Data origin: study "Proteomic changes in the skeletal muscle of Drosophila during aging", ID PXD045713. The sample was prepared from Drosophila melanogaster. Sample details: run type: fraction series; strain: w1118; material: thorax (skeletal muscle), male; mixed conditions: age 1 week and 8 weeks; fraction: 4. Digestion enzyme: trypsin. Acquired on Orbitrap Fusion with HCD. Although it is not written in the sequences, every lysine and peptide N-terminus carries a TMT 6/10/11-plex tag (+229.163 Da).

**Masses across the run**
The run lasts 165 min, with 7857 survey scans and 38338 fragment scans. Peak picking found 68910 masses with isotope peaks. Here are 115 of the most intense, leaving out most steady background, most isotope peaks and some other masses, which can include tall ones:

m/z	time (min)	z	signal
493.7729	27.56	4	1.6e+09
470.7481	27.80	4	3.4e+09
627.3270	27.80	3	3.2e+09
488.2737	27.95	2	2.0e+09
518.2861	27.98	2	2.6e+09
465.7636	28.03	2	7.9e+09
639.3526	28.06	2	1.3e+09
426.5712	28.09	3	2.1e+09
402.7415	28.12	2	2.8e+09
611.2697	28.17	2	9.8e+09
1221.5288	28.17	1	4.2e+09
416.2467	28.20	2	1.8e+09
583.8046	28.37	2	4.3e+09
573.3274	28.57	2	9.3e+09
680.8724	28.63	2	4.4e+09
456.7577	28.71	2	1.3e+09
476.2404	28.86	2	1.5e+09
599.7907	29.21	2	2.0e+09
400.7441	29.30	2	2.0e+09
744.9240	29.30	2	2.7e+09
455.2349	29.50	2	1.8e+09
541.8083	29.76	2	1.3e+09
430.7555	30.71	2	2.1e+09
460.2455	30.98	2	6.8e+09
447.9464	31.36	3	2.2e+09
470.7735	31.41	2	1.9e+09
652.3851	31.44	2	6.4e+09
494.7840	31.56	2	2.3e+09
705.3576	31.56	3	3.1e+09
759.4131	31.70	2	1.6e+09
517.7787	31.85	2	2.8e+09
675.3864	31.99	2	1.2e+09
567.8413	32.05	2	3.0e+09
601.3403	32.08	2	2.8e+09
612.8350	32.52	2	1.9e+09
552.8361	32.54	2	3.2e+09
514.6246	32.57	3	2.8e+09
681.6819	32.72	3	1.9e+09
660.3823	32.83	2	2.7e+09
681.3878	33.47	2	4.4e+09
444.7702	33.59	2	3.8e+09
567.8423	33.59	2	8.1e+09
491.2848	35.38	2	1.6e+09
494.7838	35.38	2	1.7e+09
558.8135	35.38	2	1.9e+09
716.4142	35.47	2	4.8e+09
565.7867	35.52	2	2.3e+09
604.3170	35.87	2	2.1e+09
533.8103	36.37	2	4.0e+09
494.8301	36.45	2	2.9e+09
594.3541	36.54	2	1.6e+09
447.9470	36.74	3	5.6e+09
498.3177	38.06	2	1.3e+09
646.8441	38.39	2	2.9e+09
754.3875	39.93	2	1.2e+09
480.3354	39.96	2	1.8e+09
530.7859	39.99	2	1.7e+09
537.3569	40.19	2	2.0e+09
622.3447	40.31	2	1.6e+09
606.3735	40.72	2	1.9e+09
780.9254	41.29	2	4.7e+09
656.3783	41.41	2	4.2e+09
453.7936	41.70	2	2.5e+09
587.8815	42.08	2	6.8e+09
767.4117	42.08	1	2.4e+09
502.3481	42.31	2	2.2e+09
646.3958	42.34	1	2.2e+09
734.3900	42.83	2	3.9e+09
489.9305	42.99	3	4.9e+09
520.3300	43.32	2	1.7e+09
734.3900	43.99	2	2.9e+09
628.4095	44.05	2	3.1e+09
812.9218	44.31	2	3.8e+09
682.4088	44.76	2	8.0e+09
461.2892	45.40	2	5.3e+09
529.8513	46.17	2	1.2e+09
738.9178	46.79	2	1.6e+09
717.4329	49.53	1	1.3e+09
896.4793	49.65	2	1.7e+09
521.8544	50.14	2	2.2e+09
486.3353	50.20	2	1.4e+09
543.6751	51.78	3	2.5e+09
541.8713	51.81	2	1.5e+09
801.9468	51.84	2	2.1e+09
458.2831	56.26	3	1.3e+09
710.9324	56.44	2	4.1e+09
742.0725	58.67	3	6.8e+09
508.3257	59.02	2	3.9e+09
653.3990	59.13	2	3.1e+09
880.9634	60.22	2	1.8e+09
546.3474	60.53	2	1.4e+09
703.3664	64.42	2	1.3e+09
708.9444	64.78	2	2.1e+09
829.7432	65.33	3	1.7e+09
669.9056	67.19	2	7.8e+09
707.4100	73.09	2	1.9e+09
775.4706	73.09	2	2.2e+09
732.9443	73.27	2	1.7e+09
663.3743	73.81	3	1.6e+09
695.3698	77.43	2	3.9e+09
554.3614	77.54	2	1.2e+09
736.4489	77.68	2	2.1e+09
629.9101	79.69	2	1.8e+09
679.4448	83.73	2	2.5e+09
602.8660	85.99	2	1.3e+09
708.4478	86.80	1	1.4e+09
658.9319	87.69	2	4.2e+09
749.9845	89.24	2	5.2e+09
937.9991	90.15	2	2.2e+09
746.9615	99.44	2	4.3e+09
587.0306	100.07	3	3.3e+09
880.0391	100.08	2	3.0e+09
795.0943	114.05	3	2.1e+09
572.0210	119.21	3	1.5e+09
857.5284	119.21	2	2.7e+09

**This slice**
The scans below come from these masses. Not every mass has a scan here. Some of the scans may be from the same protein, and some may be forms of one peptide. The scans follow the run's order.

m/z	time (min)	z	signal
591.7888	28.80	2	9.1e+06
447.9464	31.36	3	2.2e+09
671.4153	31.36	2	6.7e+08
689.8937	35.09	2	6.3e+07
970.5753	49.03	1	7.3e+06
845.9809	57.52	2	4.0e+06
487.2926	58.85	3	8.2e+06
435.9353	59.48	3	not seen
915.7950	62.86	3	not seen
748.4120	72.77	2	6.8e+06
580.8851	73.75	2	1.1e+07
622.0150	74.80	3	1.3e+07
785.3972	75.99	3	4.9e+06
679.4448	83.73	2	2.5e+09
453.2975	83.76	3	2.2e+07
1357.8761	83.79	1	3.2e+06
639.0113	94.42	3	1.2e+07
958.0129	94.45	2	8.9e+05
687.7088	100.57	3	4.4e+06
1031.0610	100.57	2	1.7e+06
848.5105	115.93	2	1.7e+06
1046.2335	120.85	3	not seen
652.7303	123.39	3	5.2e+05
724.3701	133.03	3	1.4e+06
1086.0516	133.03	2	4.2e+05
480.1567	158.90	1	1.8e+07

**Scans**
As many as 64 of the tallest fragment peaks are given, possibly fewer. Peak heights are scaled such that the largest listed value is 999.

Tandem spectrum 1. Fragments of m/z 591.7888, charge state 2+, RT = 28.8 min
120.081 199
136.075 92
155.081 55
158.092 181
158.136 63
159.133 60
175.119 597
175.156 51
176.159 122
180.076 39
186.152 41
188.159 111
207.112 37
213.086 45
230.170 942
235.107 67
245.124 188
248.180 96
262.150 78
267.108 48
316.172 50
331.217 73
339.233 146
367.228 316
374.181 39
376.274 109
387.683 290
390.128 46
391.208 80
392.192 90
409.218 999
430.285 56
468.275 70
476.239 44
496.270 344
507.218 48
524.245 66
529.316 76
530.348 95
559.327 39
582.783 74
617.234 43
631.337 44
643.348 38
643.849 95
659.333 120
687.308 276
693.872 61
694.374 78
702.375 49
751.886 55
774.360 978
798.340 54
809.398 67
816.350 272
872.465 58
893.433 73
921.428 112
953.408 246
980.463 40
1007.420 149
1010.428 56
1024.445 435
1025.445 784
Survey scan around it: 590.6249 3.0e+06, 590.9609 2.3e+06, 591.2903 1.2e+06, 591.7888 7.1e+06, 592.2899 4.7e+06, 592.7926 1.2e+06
Fragment annotation:
y1 +R: 175.119
y2 +S: 262.150
y3 +F: 409.218
y4 +D: 524.245
y5 +Y: 687.308
y6 +E: 816.350
b1 +H: 367.228
b2 +E: 496.270
b3 +Y: 659.333
b4 +D: 774.360
b4²⁺: 387.683
b5 +F: 921.428
y1-NH3: 158.092
y2-NH3: 245.124
y3-H2O: 391.208
y3-NH3: 392.192
y4-NH3: 507.218
y6-H2O: 798.340
a1: 339.233
a2: 468.275
a3: 631.337
a5: 893.433
prec-H2O²⁺: 582.783
internal FS-CO: 207.112
internal FS: 235.107
immonium F: 120.081
immonium Y: 136.075
tag ion: 230.170
Suggested sequence: HEYDFSR, 99%

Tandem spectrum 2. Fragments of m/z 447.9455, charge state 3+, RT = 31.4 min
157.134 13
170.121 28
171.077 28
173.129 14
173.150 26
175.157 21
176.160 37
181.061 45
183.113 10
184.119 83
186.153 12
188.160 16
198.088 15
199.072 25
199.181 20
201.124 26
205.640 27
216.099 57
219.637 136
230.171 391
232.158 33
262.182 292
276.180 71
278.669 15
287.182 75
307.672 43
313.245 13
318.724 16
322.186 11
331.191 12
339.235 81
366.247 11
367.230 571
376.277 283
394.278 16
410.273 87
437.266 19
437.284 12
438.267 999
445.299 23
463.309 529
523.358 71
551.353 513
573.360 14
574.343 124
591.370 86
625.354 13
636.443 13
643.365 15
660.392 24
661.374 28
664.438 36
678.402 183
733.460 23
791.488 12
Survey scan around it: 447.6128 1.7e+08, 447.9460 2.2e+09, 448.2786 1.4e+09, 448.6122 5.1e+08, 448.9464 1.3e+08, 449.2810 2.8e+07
Fragment annotation:
y1 +K: 376.277
y2 +S: 463.309
y2²⁺: 232.158
y3 +Q: 591.370
y4 +S: 678.402
y5 +I: 791.488
b1 +H: 367.230
b1²⁺: 184.119
b2 +A: 438.267
b2²⁺: 219.637
b3 +L: 551.353
b3²⁺: 276.180
b4 +I: 664.438
y2-H2O: 445.299
y3-H2O: 573.360
y3-NH3: 574.343
y3-H2O²⁺: 287.182
y4-H2O: 660.392
y4-NH3: 661.374
y4-NH3²⁺: 331.191
b5-H2O: 733.460
a1: 339.235
a2: 410.273
a3: 523.358
a4: 636.443
internal IS-CO: 173.129
internal IS-H2O: 183.113
internal SQ-H2O: 198.088
internal IS: 201.124
internal SQ: 216.099
tag ion: 230.171
Suggested sequence: HALISQSK, 99%

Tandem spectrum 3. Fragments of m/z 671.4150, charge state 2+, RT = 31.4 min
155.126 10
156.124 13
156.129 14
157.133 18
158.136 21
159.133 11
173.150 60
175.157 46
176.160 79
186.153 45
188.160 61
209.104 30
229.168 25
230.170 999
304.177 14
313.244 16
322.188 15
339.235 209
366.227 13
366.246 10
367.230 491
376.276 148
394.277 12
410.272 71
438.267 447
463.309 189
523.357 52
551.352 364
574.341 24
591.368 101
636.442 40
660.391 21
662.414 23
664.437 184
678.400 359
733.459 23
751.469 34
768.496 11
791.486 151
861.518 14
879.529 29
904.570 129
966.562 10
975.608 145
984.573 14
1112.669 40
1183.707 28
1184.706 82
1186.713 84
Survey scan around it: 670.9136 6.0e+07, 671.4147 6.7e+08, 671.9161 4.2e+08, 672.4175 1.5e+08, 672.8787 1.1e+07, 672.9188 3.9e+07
The same neutral mass as scan 2, at another charge and at about the same time. Shared peaks include that scan's b2, b3, b4, y1, y2, y3, y4 and y5.
Fragment annotation:
y1 +K: 376.276
y2 +S: 463.309
y3 +Q: 591.368
y4 +S: 678.400
y5 +I: 791.486
y6 +L: 904.570
y7 +A: 975.608
b1 +H: 367.230
b2 +A: 438.267
b3 +L: 551.352
b4 +I: 664.437
b5 +S: 751.469
b6 +Q: 879.529
b7 +S: 966.562
y3-NH3: 574.341
y4-H2O: 660.391
b5-H2O: 733.459
b6-H2O: 861.518
a1: 339.235
a2: 410.272
a3: 523.357
a4: 636.442
prec-H2O²⁺: 662.414
tag ion: 230.170
Suggested sequence: HALISQSK, 99%

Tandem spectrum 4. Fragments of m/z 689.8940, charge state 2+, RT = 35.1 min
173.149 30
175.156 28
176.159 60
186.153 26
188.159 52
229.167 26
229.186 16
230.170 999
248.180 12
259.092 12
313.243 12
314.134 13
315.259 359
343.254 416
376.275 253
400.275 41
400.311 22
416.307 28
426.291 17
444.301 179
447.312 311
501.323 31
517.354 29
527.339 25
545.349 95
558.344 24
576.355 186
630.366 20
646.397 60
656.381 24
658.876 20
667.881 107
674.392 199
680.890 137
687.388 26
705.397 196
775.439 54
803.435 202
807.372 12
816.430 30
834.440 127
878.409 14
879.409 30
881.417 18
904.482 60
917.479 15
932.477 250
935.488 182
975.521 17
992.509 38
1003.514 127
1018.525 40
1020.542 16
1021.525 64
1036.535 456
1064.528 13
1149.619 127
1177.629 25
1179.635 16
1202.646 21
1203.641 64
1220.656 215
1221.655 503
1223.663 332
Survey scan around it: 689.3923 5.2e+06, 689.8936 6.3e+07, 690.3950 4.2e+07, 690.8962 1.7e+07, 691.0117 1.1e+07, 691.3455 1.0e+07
Fragment annotation:
y1 +K: 376.275
y2 +A: 447.312
y3 +E: 576.355
y4 +E: 705.397
y5 +E: 834.440
y6 +T: 935.488
y7 +T: 1036.535
b1 +I: 343.254
b2 +T: 444.301
b3 +T: 545.349
b4 +E: 674.392
b5 +E: 803.435
b6 +E: 932.477
b7 +A: 1003.514
y3-H2O: 558.344
y4-H2O: 687.388
y5-H2O: 816.430
y6-H2O: 917.479
y7-H2O: 1018.525
b2-H2O: 426.291
b3-H2O: 527.339
b4-H2O: 656.381
a1: 315.259
a2: 416.307
a3: 517.354
a4: 646.397
a5: 775.439
a6: 904.482
a7: 975.521
prec-H2O²⁺: 680.890
internal EE: 259.092
tag ion: 230.170
Suggested sequence: ITTEEEAK, 99%

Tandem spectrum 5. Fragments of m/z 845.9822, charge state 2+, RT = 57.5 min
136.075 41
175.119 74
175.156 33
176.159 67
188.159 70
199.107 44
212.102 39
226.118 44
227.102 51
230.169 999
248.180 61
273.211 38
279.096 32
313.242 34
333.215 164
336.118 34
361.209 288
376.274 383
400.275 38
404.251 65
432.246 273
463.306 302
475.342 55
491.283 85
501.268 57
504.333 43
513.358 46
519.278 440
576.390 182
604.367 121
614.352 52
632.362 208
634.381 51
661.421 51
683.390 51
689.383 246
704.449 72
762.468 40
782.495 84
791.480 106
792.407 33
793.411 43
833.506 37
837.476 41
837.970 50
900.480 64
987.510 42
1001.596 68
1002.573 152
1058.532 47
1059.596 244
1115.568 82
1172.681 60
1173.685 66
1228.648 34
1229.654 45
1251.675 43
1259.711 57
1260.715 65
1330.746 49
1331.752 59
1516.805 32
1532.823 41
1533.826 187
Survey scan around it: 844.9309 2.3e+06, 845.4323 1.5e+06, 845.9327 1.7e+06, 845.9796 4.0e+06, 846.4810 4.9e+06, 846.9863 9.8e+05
Fragment annotation:
y1 +K: 376.274
y2 +S: 463.306
y3 +L: 576.390
y4 +Q: 704.449
y5 +S: 791.480
y7 +PN: 1002.573
y8 +G: 1059.596
y9 +L: 1172.681
y10 +S: 1259.711
y11 +A: 1330.746
b1 +M: 361.209
b2 +A: 432.246
b3 +S: 519.278
b4 +L: 632.362
b5 +G: 689.383
b7 +PN: 900.480
b8 +S: 987.510
b9 +Q: 1115.568
b10 +L: 1228.648
b3-H2O: 501.268
b4-H2O: 614.352
a1: 333.215
a2: 404.251
a3: 491.283
a4: 604.367
internal PN: 212.102
tag ion: 230.169
y9 isotope: 1173.685
b10 isotope: 1229.654
y10 isotope: 1260.715
y11 isotope: 1331.752
Suggested sequence: MASLGPNSQLSK, 99%

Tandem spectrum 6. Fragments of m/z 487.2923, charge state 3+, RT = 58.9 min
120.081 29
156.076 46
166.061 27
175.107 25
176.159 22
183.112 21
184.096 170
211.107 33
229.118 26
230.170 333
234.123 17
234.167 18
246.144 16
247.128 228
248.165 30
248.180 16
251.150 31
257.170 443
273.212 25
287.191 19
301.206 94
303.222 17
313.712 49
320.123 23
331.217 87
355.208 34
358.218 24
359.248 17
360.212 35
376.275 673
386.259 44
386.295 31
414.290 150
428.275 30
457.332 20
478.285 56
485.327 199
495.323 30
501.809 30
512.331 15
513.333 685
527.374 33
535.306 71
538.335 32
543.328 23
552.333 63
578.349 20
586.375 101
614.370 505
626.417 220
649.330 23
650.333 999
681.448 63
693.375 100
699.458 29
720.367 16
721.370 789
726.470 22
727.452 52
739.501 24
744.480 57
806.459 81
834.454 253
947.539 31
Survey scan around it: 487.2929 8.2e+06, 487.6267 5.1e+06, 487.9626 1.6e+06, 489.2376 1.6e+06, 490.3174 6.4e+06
Fragment annotation:
y1 +K: 376.275
y2 +H: 513.333
y2²⁺: 257.170
y3 +I: 626.417
y3²⁺: 313.712
y4 +I: 739.501
b1 +T: 331.217
b2 +F: 478.285
b3 +G: 535.306
b4 +D: 650.333
b5 +A: 721.370
b6 +I: 834.454
b7 +I: 947.539
y1-NH3: 359.248
y2-H2O: 495.323
a1: 303.222
a5: 693.375
a6: 806.459
internal IH: 251.150
internal FGD: 320.123
immonium F: 120.081
tag ion: 230.170
Suggested sequence: TFGDAIIHK, 99%

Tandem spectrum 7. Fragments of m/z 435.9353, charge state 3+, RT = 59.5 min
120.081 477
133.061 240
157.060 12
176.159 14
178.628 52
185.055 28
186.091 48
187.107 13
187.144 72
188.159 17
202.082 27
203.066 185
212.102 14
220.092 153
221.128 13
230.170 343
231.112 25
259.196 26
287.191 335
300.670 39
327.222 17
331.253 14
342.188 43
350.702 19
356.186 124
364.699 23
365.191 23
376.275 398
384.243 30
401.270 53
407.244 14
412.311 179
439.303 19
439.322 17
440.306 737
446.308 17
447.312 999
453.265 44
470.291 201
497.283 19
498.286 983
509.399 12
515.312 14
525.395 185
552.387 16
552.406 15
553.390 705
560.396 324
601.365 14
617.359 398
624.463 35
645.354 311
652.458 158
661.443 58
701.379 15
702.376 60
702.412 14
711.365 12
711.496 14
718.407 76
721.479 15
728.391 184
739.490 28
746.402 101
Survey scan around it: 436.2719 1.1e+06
Fragment annotation:
y1 +K: 376.275
y2 +A: 447.312
y3 +I: 560.396
y4 +T: 661.443
b1 +G: 287.191
b2 +P: 384.243
b3 +N: 498.286
b4 +F: 645.354
b5 +T: 746.402
y6-NH3²⁺: 453.265
b5-H2O: 728.391
a1: 259.196
a3: 470.291
a4: 617.359
a5: 718.407
internal PN: 212.102
immonium F: 120.081
tag ion: 230.170
Suggested sequence: GPNFTIAK, 99%

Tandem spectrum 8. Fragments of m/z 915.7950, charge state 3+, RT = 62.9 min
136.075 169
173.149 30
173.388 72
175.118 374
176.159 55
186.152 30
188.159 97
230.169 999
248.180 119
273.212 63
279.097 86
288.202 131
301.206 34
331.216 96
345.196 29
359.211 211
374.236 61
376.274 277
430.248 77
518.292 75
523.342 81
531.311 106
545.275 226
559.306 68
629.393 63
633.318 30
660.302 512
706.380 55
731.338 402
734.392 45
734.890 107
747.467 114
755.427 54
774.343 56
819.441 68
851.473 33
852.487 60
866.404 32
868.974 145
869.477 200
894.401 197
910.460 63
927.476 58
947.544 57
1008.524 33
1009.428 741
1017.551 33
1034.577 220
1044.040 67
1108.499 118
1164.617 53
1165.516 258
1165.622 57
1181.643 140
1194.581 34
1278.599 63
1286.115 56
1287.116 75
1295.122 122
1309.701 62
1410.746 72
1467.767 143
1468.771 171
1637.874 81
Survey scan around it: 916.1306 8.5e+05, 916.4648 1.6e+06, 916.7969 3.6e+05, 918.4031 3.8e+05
Fragment annotation:
y1 +R: 175.118
y4 +TNK: 747.467
y4²⁺: 374.236
y6 +AE: 947.544
y7 +S: 1034.577
y8 +F: 1181.643
y9 +Q: 1309.701
y10 +T: 1410.746
y11 +G: 1467.767
y11²⁺: 734.392
y13 +GI: 1637.874
y13²⁺: 819.441
y14²⁺ +V: 868.974
b1 +E: 359.211
b2 +A: 430.248
b3 +D: 545.275
b4 +D: 660.302
b5 +A: 731.338
b6 +Y: 894.401
b7 +D: 1009.428
b8 +V: 1108.499
b9 +G: 1165.516
b10 +I: 1278.599
y3-NH3: 629.393
y7-NH3: 1017.551
y8-NH3: 1164.617
a1: 331.216
a6: 866.404
internal YD: 279.097
immonium Y: 136.075
tag ion: 230.169
y14²⁺ isotope: 869.477
y8-NH3 isotope: 1165.622
y11 isotope: 1468.771
Suggested sequence: EADDAYDVGIGTQFSAETNKR, 99%

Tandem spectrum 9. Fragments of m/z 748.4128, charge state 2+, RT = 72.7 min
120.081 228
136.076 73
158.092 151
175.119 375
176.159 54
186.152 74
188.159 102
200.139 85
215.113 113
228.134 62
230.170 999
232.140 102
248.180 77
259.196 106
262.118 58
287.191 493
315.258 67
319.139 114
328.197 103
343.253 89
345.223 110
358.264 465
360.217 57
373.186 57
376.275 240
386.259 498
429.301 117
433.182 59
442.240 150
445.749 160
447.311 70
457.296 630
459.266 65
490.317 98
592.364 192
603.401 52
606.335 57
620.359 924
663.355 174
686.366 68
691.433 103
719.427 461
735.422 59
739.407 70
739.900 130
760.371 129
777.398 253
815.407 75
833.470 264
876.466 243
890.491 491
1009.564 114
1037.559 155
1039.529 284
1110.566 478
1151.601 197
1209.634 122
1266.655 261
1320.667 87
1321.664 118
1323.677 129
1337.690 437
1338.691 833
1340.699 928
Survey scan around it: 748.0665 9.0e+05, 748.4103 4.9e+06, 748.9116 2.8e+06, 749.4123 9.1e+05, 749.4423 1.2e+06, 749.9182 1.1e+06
Fragment annotation:
y1 +R: 175.119
y2 +G: 232.140
y3 +L: 345.223
y4 +N: 459.266
y5 +F: 606.335
y6 +G: 663.355
y7 +N: 777.398
y8 +V: 876.466
y9 +Y: 1039.529
y10 +A: 1110.566
y11 +V: 1209.634
b1 +G: 287.191
b2 +V: 386.259
b3 +A: 457.296
b4 +Y: 620.359
b5 +V: 719.427
b6 +N: 833.470
b7 +G: 890.491
b8 +F: 1037.559
b9 +N: 1151.601
y1-NH3: 158.092
y2-NH3: 215.113
y3-NH3: 328.197
y4-NH3: 442.240
y7-NH3: 760.371
a1: 259.196
a2: 358.264
a3: 429.301
a4: 592.364
a5: 691.433
a8: 1009.564
prec-H2O²⁺: 739.407
prec-NH3²⁺: 739.900
internal NL-CO: 200.139
internal NL: 228.134
internal FN: 262.118
internal NGF: 319.139
internal NGFN: 433.182
immonium F: 120.081
immonium Y: 136.076
tag ion: 230.170
Suggested sequence: GVAYVNGFNLGR, 99%

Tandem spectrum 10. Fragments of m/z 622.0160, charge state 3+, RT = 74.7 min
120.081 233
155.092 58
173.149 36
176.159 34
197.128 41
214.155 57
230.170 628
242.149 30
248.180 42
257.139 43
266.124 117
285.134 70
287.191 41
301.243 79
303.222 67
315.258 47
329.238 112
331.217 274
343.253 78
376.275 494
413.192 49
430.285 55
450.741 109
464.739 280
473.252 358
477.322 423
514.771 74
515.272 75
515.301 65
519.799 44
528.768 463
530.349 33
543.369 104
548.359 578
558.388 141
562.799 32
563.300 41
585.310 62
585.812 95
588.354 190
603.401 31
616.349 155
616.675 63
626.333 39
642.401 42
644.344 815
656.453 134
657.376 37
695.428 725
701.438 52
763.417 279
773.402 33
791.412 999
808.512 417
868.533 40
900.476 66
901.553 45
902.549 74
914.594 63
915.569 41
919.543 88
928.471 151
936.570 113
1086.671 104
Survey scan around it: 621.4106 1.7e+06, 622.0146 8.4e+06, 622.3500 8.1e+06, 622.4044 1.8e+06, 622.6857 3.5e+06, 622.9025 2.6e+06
Fragment annotation:
y1 +K: 376.275
y2 +T: 477.322
y3 +A: 548.359
y4 +F: 695.428
y5 +L: 808.512
y6 +Q: 936.570
b1 +T: 331.217
b3 +PS: 515.301
b4 +E: 644.344
b5 +F: 791.412
b6 +H: 928.471
b6²⁺: 464.739
b7²⁺ +Q: 528.768
b8²⁺ +L: 585.310
y3-H2O: 530.349
y6-NH3: 919.543
b4-H2O: 626.333
b5-H2O: 773.402
a1: 303.222
a4: 616.349
a5: 763.417
a6: 900.476
internal QL-CO: 214.155
internal QL: 242.149
internal FH-CO: 257.139
internal HQ: 266.124
internal FH: 285.134
internal FHQ: 413.192
immonium F: 120.081
tag ion: 230.170
Suggested sequence: TPSEFHQLFATK, 99%

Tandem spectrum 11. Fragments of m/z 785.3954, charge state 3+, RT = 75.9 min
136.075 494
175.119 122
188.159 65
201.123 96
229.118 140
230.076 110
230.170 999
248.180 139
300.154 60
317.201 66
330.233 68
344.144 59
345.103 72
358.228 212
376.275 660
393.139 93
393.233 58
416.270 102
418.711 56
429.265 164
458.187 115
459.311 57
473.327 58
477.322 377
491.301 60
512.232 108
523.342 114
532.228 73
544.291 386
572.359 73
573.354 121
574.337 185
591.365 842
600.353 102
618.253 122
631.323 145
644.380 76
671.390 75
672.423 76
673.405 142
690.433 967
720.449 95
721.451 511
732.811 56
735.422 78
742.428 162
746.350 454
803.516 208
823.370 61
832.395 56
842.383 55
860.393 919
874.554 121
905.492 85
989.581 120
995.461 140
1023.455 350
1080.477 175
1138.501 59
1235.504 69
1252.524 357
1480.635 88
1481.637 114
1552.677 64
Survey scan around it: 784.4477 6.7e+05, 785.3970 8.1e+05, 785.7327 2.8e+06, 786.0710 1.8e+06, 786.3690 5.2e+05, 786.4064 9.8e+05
Fragment annotation:
y1 +K: 376.275
y2 +T: 477.322
y3 +N: 591.365
y4 +V: 690.433
y5 +I: 803.516
y6 +A: 874.554
y7 +D: 989.581
b1 +Q: 358.228
b2 +A: 429.265
b3 +D: 544.291
b4 +S: 631.323
b5 +D: 746.350
b6 +N: 860.393
b7 +Y: 1023.455
b8 +G: 1080.477
b10 +GD: 1252.524
b12 +LD: 1480.635
y2-H2O: 459.311
y3-H2O: 573.354
y3-NH3: 574.337
y4-H2O: 672.423
y4-NH3: 673.405
b6-H2O: 842.383
b10-NH3: 1235.504
a1: 330.233
a6: 832.395
a7: 995.461
internal DL-CO: 201.123
internal DL: 229.118
internal DN: 230.076
internal LDA: 300.154
internal DLD: 344.144
internal DNY: 393.139
immonium Y: 136.075
tag ion: 230.170
b12 isotope: 1481.637
Suggested sequence: QADSDNYGGDLDAIVNTK, 99%

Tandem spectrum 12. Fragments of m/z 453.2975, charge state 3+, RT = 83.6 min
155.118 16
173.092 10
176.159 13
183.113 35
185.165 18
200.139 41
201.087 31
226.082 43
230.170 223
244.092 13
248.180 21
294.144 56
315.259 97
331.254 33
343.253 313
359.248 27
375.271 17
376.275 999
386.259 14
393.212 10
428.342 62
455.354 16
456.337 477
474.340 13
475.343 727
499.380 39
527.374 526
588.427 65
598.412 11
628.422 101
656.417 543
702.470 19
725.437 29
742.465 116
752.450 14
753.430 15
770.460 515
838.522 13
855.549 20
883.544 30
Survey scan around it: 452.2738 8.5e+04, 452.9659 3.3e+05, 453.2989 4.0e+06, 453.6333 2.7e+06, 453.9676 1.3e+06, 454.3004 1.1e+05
Fragment annotation:
y1 +K: 376.275
y2 +V: 475.343
y3 +L: 588.427
y4 +N: 702.470
b1 +L: 343.253
b2 +I: 456.337
b3 +A: 527.374
b4 +E: 656.417
b5 +N: 770.460
b6 +L: 883.544
y1-NH3: 359.248
b5-H2O: 752.450
b5-NH3: 753.430
a1: 315.259
a2: 428.342
a3: 499.380
a4: 628.422
a5: 742.465
a6: 855.549
internal AE-CO: 173.092
internal AE: 201.087
internal EN-H2O: 226.082
internal EN: 244.092
tag ion: 230.170
Suggested sequence: LIAENLVK, 99%

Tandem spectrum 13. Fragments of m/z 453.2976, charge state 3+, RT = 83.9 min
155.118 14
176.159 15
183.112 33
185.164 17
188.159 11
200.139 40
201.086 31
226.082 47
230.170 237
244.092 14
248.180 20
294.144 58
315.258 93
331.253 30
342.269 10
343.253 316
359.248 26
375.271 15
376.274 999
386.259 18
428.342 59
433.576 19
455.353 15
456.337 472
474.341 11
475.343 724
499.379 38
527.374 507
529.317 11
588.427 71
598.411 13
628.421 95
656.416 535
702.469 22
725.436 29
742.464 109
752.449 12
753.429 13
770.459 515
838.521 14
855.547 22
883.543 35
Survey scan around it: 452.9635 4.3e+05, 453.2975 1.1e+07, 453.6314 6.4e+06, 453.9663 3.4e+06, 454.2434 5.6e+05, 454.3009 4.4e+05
The same precursor as scan 12 and at about the same time. Recurring here: that scan's b3, b4, b5, b6, y1, y2, y3 and y4.
Fragment annotation:
y1 +K: 376.274
y2 +V: 475.343
y3 +L: 588.427
y4 +N: 702.469
b1 +L: 343.253
b2 +I: 456.337
b3 +A: 527.374
b4 +E: 656.416
b5 +N: 770.459
b6 +L: 883.543
y1-NH3: 359.248
b5-H2O: 752.449
b5-NH3: 753.429
a1: 315.258
a2: 428.342
a3: 499.379
a4: 628.421
a5: 742.464
a6: 855.547
internal AE: 201.086
internal EN-H2O: 226.082
internal EN: 244.092
tag ion: 230.170
Suggested sequence: LIAENLVK, 99%

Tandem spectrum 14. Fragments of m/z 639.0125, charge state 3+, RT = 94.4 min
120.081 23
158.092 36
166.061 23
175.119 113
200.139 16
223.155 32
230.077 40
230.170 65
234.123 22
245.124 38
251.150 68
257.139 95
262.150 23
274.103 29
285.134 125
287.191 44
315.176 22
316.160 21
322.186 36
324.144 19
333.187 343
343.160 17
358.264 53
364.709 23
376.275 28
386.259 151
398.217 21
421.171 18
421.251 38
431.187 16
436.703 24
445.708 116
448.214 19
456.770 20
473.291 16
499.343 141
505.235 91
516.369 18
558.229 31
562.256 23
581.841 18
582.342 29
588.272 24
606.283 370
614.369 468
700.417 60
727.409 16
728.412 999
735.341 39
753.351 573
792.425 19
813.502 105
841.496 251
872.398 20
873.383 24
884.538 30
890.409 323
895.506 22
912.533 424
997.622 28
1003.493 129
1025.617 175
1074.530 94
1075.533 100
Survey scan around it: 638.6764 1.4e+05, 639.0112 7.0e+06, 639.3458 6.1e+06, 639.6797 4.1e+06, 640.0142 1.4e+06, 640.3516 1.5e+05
Fragment annotation:
y1 +R: 175.119
y2 +S: 262.150
y3 +A: 333.187
y4 +D: 448.214
y5 +G: 505.235
y6 +T: 606.283
y7 +F: 753.351
y8 +H: 890.409
y8²⁺: 445.708
y9 +L: 1003.493
y10 +A: 1074.530
b1 +G: 287.191
b2 +V: 386.259
b3 +L: 499.343
b4 +D: 614.369
b5 +N: 728.412
b6 +I: 841.496
b7 +A: 912.533
b8 +L: 1025.617
b9²⁺ +H: 581.841
y1-NH3: 158.092
y2-NH3: 245.124
y3-H2O: 315.176
y3-NH3: 316.160
y4-NH3: 431.187
y6-H2O: 588.272
y7-H2O: 735.341
y8-H2O: 872.398
y8-NH3: 873.383
y8-H2O²⁺: 436.703
b7-NH3: 895.506
a2: 358.264
a5: 700.417
a6: 813.502
a7: 884.538
a8: 997.622
internal LH-CO: 223.155
internal DN: 230.077
internal LH: 251.150
internal HF-CO: 257.139
internal TGD: 274.103
internal HF: 285.134
internal ALH: 322.186
internal LDN: 343.160
internal LHF: 398.217
internal FTGD: 421.171
immonium F: 120.081
tag ion: 230.170
y10 isotope: 1075.533
Suggested sequence: GVLDNIALHFTGDASR, 99%

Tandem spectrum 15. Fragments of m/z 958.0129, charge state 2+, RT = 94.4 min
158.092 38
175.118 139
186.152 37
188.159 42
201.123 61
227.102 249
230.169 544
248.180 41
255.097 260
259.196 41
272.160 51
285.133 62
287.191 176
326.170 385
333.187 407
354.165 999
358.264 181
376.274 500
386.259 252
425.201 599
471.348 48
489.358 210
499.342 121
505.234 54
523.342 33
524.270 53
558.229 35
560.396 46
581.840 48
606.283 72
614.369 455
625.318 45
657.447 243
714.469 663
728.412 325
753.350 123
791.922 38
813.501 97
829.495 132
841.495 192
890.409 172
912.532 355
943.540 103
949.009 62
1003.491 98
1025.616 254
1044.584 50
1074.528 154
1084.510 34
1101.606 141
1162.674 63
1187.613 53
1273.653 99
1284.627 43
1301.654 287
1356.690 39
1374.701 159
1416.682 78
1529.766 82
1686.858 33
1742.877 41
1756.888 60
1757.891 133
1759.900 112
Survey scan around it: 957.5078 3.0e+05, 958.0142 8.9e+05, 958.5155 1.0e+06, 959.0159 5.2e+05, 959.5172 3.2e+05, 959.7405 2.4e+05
The same neutral mass as scan 14, in a different charge state and at about the same time. The peaks in common include scan 14's y1, y3, y5, y6, y7, y8, y9 and y10.
Fragment annotation:
y1 +R: 175.118
y3 +AS: 333.187
y5 +GD: 505.234
y6 +T: 606.283
y7 +F: 753.350
y8 +H: 890.409
y9 +L: 1003.491
y10 +A: 1074.528
y11 +I: 1187.613
y12 +N: 1301.654
y13 +D: 1416.682
y14 +L: 1529.766
b1 +G: 287.191
b2 +V: 386.259
b3 +L: 499.342
b4 +D: 614.369
b5 +N: 728.412
b6 +I: 841.495
b7 +A: 912.532
b8 +L: 1025.616
b9 +H: 1162.674
b9²⁺: 581.840
b13²⁺: 791.922
y1-NH3: 158.092
y12-NH3: 1284.627
a1: 259.196
a2: 358.264
a3: 471.348
a6: 813.501
prec-H2O²⁺: 949.009
internal HF: 285.133
tag ion: 230.169
Suggested sequence: GVLDNIALHFTGDASR, 99%

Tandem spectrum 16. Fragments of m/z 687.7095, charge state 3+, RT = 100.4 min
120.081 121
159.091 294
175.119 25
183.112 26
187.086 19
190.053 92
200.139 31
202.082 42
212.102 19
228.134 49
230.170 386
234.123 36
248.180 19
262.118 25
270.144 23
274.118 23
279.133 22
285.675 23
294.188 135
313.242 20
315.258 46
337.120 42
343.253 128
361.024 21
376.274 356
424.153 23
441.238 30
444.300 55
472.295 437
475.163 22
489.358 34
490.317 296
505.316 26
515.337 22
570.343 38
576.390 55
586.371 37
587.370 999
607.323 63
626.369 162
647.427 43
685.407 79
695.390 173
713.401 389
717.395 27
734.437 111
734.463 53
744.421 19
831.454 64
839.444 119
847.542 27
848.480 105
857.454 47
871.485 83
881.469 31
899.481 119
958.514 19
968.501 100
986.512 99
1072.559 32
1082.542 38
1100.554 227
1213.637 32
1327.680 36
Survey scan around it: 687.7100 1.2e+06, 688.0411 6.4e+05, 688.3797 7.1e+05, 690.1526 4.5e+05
Fragment annotation:
y1 +K: 376.274
y2 +N: 490.317
y3 +P: 587.370
y3²⁺: 294.188
y4 +F: 734.437
y5 +N: 848.480
b1 +L: 343.253
b2 +E: 472.295
b4 +PG: 626.369
b5 +S: 713.401
b6 +W: 899.481
b7 +S: 986.512
b8 +N: 1100.554
b9 +L: 1213.637
b10 +N: 1327.680
y3-NH3: 570.343
y3-NH3²⁺: 285.675
y5-NH3: 831.454
b5-H2O: 695.390
b6-H2O: 881.469
b7-H2O: 968.501
b8-H2O: 1082.542
a1: 315.258
a2: 444.300
a5: 685.407
a6: 871.485
a7: 958.514
a8: 1072.559
internal NL-CO: 200.139
internal SN: 202.082
internal PN: 212.102
internal NL: 228.134
internal NF-CO: 234.123
internal NF: 262.118
internal SW: 274.118
immonium F: 120.081
immonium W: 159.091
tag ion: 230.170
Suggested sequence: LEPGSWSNLNFPNK, 99%

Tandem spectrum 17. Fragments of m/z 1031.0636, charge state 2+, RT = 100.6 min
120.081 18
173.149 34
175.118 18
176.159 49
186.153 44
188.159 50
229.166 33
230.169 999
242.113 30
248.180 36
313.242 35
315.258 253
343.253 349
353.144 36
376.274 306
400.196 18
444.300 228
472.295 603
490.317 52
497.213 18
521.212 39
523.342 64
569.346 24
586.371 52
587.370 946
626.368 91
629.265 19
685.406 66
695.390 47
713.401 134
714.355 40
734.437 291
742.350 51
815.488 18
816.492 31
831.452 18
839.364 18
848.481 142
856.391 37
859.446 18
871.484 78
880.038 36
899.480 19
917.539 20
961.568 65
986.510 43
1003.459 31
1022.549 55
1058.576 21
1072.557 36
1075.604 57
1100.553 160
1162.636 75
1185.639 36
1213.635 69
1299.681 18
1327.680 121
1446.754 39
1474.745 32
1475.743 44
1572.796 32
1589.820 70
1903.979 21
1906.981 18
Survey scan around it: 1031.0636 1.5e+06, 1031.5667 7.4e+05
The same neutral mass as scan 16, in a different charge state and at about the same time. Shared peaks include scan 16's b8, b9, b10, y1, y2, y3, y4 and y5.
Fragment annotation:
y1 +K: 376.274
y2 +N: 490.317
y3 +P: 587.370
y4 +F: 734.437
y5 +N: 848.481
y6 +L: 961.568
y7 +N: 1075.604
y8 +S: 1162.636
y12: 1589.820
b1 +L: 343.253
b2 +E: 472.295
b3 +P: 569.346
b4 +G: 626.368
b5 +S: 713.401
b6 +W: 899.480
b7 +S: 986.510
b8 +N: 1100.553
b9 +L: 1213.635
b10 +N: 1327.680
b11 +F: 1474.745
y5-NH3: 831.452
y7-NH3: 1058.576
y11-NH3: 1475.743
y12-NH3: 1572.796
b5-H2O: 695.390
a1: 315.258
a2: 444.300
a5: 685.406
a6: 871.484
a8: 1072.557
a9: 1185.639
a10: 1299.681
a11: 1446.754
prec-NH3²⁺: 1022.549
internal PGS: 242.113
internal PGSWSN: 629.265
immonium F: 120.081
tag ion: 230.169
Suggested sequence: LEPGSWSNLNFPNK, 99%

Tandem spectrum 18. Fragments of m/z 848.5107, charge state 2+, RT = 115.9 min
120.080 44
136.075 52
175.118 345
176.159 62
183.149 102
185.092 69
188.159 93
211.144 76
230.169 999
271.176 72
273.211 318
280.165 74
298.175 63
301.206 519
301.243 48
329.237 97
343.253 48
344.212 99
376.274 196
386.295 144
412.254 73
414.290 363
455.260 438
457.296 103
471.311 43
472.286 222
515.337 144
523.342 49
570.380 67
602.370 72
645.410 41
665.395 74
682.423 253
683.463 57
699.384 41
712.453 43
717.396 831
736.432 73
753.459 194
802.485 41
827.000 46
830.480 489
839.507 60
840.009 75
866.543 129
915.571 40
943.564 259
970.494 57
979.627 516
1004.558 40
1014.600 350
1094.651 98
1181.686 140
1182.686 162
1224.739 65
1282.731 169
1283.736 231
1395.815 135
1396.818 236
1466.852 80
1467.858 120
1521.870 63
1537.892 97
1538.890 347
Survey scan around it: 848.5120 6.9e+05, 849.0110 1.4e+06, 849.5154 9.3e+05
Fragment annotation:
y1 +R: 175.118
y4 +PSL: 472.286
y6 +PL: 682.423
y7 +A: 753.459
y8 +I: 866.543
y9 +L: 979.627
y10 +D: 1094.651
y11 +S: 1181.686
y12 +T: 1282.731
y13 +L: 1395.815
b1 +A: 301.206
b2 +L: 414.290
b3 +T: 515.337
b4 +S: 602.370
b5 +D: 717.396
b6 +L: 830.480
b7 +I: 943.564
b8 +A: 1014.600
b10 +PL: 1224.739
y2-NH3: 271.176
y4-NH3: 455.260
y6-NH3: 665.395
y7-NH3: 736.432
b5-H2O: 699.384
a1: 273.211
a2: 386.295
a6: 802.485
a7: 915.571
prec-H2O²⁺: 839.507
internal PL-CO: 183.149
internal PS: 185.092
internal PL: 211.144
internal LPS-H2O: 280.165
internal LPS: 298.175
tag ion: 230.169
prec-H2O²⁺ isotope: 840.009
y11 isotope: 1182.686
y12 isotope: 1283.736
Suggested sequence: ALTSDLIAPLPSLR, 99%

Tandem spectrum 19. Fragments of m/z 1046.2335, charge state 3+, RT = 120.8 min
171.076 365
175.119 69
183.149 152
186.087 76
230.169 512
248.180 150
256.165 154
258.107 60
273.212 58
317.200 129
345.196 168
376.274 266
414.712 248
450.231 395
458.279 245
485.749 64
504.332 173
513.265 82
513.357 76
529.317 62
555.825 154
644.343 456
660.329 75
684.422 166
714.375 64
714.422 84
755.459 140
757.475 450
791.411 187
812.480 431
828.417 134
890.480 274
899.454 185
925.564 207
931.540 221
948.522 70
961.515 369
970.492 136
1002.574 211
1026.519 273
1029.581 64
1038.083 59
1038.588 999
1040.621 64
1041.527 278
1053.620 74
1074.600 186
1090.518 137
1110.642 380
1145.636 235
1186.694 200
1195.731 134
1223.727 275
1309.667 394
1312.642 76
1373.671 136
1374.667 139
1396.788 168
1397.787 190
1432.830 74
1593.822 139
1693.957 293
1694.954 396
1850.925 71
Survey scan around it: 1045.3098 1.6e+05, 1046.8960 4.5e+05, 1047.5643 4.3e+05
Fragment annotation:
y1 +R: 175.119
y6: 714.422
y9 +NLV: 1040.621
y13: 1396.788
y16 +PIS: 1693.957
b1 +S: 317.200
b4 +PWN: 714.375
b5 +N: 828.417
b6 +A: 899.454
b7 +A: 970.492
b8 +A: 1041.527
b11-H2O: 1312.642
tag ion: 230.169
y13 isotope: 1397.787
y16 isotope: 1694.954
Suggested sequence: SPWNNAAATTSIPISPTSANLVLVNNVR, 90%

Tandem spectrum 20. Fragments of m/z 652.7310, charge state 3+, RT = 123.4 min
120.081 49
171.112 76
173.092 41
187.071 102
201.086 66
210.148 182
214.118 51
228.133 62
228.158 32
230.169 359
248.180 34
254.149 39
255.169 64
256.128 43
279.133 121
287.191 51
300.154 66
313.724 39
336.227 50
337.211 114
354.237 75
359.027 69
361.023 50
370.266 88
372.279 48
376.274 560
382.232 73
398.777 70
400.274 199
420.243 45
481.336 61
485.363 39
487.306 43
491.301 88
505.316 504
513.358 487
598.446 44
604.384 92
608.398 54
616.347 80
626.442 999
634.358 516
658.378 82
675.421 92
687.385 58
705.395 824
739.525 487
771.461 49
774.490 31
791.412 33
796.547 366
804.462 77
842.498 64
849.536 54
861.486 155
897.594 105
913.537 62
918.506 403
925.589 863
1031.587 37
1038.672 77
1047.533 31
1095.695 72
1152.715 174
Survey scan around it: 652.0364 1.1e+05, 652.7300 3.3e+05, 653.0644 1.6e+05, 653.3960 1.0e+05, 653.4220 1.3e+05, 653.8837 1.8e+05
Fragment annotation:
y1 +K: 376.274
y2 +E: 505.316
y3 +E: 634.358
y4 +A: 705.395
y5 +V: 804.462
y6 +G: 861.486
y7 +G: 918.506
y8 +I: 1031.587
b1 +G: 287.191
b2 +I: 400.274
b3 +I: 513.358
b4 +L: 626.442
b5 +I: 739.525
b6 +G: 796.547
b7 +E: 925.589
b8 +I: 1038.672
b9 +G: 1095.695
b10 +G: 1152.715
y2-H2O: 487.306
y3-H2O: 616.347
y4-H2O: 687.385
a2: 372.279
a3: 485.363
a4: 598.446
a7: 897.594
internal IG: 171.112
internal AE-CO: 173.092
internal GE: 187.071
internal AE: 201.086
internal GGV: 214.118
internal IGG: 228.133
internal IGE: 300.154
tag ion: 230.169
Suggested sequence: GIILIGEIGGVAEEK, 99%

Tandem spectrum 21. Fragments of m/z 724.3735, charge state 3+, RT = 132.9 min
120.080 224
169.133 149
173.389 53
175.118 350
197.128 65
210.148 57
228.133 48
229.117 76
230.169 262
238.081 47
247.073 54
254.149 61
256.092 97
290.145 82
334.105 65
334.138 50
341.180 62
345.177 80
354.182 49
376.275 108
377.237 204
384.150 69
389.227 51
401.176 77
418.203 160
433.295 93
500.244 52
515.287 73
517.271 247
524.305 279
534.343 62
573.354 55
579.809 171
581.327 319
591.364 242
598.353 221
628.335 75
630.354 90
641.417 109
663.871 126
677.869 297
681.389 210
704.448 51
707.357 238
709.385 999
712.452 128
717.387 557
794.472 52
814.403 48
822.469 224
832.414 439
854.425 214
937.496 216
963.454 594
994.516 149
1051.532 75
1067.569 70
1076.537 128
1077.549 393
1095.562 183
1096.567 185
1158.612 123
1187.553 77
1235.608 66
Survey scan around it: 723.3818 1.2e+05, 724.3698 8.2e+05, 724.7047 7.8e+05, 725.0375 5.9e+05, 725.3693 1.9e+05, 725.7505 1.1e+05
Fragment annotation:
y1 +R: 175.118
y2 +D: 290.145
y3 +Q: 418.203
y4 +V: 517.271
y5 +L: 630.354
y6 +S: 717.387
y7 +D: 832.414
y8 +M: 963.454
y9 +I: 1076.537
b1 +F: 377.237
b2 +F: 524.305
b3 +G: 581.327
b4 +Q: 709.385
b5 +I: 822.469
b6 +D: 937.496
b7 +G: 994.516
b8 +T: 1095.562
y3-NH3: 401.176
y4-NH3: 500.244
y7-H2O: 814.403
b8-H2O: 1077.549
a4: 681.389
a5: 794.472
a8: 1067.569
internal VQ: 228.133
internal ID: 229.117
internal MD: 247.073
internal MDS: 334.105
immonium F: 120.080
tag ion: 230.169
b8 isotope: 1096.567
Suggested sequence: FFGQIDGTIMDSLVQDR, 99%

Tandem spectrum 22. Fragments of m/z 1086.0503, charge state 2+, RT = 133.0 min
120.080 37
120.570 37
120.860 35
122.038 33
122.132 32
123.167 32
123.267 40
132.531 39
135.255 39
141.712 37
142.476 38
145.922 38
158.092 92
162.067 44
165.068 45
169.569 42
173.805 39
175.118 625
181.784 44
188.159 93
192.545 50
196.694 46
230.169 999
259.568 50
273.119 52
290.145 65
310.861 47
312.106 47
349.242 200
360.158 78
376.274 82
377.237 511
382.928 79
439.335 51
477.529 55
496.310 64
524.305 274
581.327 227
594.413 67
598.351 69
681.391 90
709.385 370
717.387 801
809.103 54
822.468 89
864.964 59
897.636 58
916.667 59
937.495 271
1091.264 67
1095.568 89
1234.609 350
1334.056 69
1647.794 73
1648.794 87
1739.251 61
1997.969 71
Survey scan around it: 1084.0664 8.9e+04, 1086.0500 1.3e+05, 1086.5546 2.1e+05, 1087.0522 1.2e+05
Same neutral mass as scan 21, in a different charge state and at about the same time. The peaks in common include that scan's b3, b4, b5, b6, b8, y1, y2 and y6.
Fragment annotation:
y1 +R: 175.118
y2 +D: 290.145
y6: 717.387
y11: 1234.609
y15: 1647.794
b1 +F: 377.237
b2 +F: 524.305
b3 +G: 581.327
b4 +Q: 709.385
b5 +I: 822.468
b6 +D: 937.495
b8 +GT: 1095.568
y1-NH3: 158.092
y2-NH3: 273.119
a1: 349.242
a2: 496.310
a4: 681.391
internal IMD: 360.158
immonium F: 120.080
tag ion: 230.169
y15 isotope: 1648.794
Suggested sequence: FFGQIDGTIMDSLVQDR, 99%

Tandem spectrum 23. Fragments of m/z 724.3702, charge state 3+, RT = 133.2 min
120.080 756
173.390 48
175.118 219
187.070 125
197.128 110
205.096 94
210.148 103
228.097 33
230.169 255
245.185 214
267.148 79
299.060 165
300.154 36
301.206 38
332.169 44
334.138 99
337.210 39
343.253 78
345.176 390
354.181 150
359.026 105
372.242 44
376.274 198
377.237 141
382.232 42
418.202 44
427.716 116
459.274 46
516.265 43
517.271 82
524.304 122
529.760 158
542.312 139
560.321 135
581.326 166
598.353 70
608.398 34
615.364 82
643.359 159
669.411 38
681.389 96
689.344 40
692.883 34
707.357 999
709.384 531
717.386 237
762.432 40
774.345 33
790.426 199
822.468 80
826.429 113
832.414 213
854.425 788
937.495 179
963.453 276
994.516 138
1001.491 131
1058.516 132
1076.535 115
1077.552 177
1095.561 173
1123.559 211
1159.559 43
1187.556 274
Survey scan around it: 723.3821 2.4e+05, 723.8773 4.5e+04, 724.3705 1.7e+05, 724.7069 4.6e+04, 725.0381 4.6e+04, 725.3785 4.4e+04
The same neutral mass as scan 22, in a different charge state and at about the same time. The peaks in common include scan 22's b2, b3, b4, b5, b6, b8, y1 and y6.
Fragment annotation:
y1 +R: 175.118
y3 +QD: 418.202
y4 +V: 517.271
y6 +SL: 717.386
y7 +D: 832.414
y8 +M: 963.453
y9 +I: 1076.535
b1 +F: 377.237
b2 +F: 524.304
b3 +G: 581.326
b4 +Q: 709.384
b5 +I: 822.468
b6 +D: 937.495
b7 +G: 994.516
b8 +T: 1095.561
y9-H2O: 1058.516
b8-H2O: 1077.552
a4: 681.389
immonium F: 120.080
tag ion: 230.169
Suggested sequence: FFGQIDGTIMDSLVQDR, 99%

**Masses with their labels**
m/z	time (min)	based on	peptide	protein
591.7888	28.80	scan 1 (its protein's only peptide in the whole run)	HEYDFSR	Dus3 (rests on one peptide)
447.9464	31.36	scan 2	HALISQSK	Scsalpha1
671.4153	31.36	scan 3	HALISQSK	Scsalpha1
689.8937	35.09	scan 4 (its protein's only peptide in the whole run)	ITTEEEAK	ens (rests on one peptide)
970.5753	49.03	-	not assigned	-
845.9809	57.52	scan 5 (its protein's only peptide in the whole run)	MASLGPNSQLSK	Uncharacterized protein, isoform K (M9PFU5) (rests on one peptide)
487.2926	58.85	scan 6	TFGDAIIHK	GM14349p (Q9VAC1)
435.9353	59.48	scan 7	GPNFTIAK	up
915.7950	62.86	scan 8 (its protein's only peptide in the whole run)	EADDAYDVGIGTQFSAETNKR	GM02612p (Q9W0A9) (rests on one peptide)
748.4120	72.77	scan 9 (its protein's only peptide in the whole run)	GVAYVNGFNLGR	Gal (rests on one peptide)
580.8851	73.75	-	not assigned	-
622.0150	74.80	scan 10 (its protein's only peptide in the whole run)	TPSEFHQLFATK	IP20606p (B3DNG1) (rests on one peptide)
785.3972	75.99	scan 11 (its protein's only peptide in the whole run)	QADSDNYGGDLDAIVNTK	Bx42 (rests on one peptide)
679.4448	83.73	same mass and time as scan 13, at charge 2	LIAENLVK	GM14349p (Q9VAC1)
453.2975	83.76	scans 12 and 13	LIAENLVK	GM14349p (Q9VAC1)
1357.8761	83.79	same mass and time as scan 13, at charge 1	LIAENLVK	GM14349p (Q9VAC1)
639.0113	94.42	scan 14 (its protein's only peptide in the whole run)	GVLDNIALHFTGDASR	GEO04055p1 (Q9VZE2) (rests on one peptide)
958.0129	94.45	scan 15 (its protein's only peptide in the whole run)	GVLDNIALHFTGDASR	GEO04055p1 (Q9VZE2) (rests on one peptide)
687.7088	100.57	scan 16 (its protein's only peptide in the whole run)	LEPGSWSNLNFPNK	mora (rests on one peptide)
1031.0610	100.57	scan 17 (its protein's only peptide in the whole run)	LEPGSWSNLNFPNK	mora (rests on one peptide)
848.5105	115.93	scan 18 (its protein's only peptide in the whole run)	ALTSDLIAPLPSLR	Lrt (rests on one peptide)
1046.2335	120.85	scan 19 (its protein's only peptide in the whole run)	SPWNNAAATTSIPISPTSANLVLVNNVR	MIP14343p (C9QP11) (rests on one peptide)
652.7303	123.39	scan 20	GIILIGEIGGVAEEK	Scsalpha1
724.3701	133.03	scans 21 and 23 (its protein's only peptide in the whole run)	FFGQIDGTIMDSLVQDR	stol (rests on one peptide)
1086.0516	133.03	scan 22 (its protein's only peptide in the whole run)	FFGQIDGTIMDSLVQDR	stol (rests on one peptide)
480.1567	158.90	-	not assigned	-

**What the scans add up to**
- Scans 2, 3 and 20: 2 peptides of Succinate--CoA ligase [ADP/GDP-forming] subunit alpha, mitochondrial (Scsalpha1, Q94522). These scans cover residues 139-146 and 233-247 of its 328 residues.
- Scans 6, 12 and 13: 2 peptides of GM14349p (anon-WO0153538.36, Q9VAC1). These scans cover residues 201-209 and 240-247 of its 477 residues.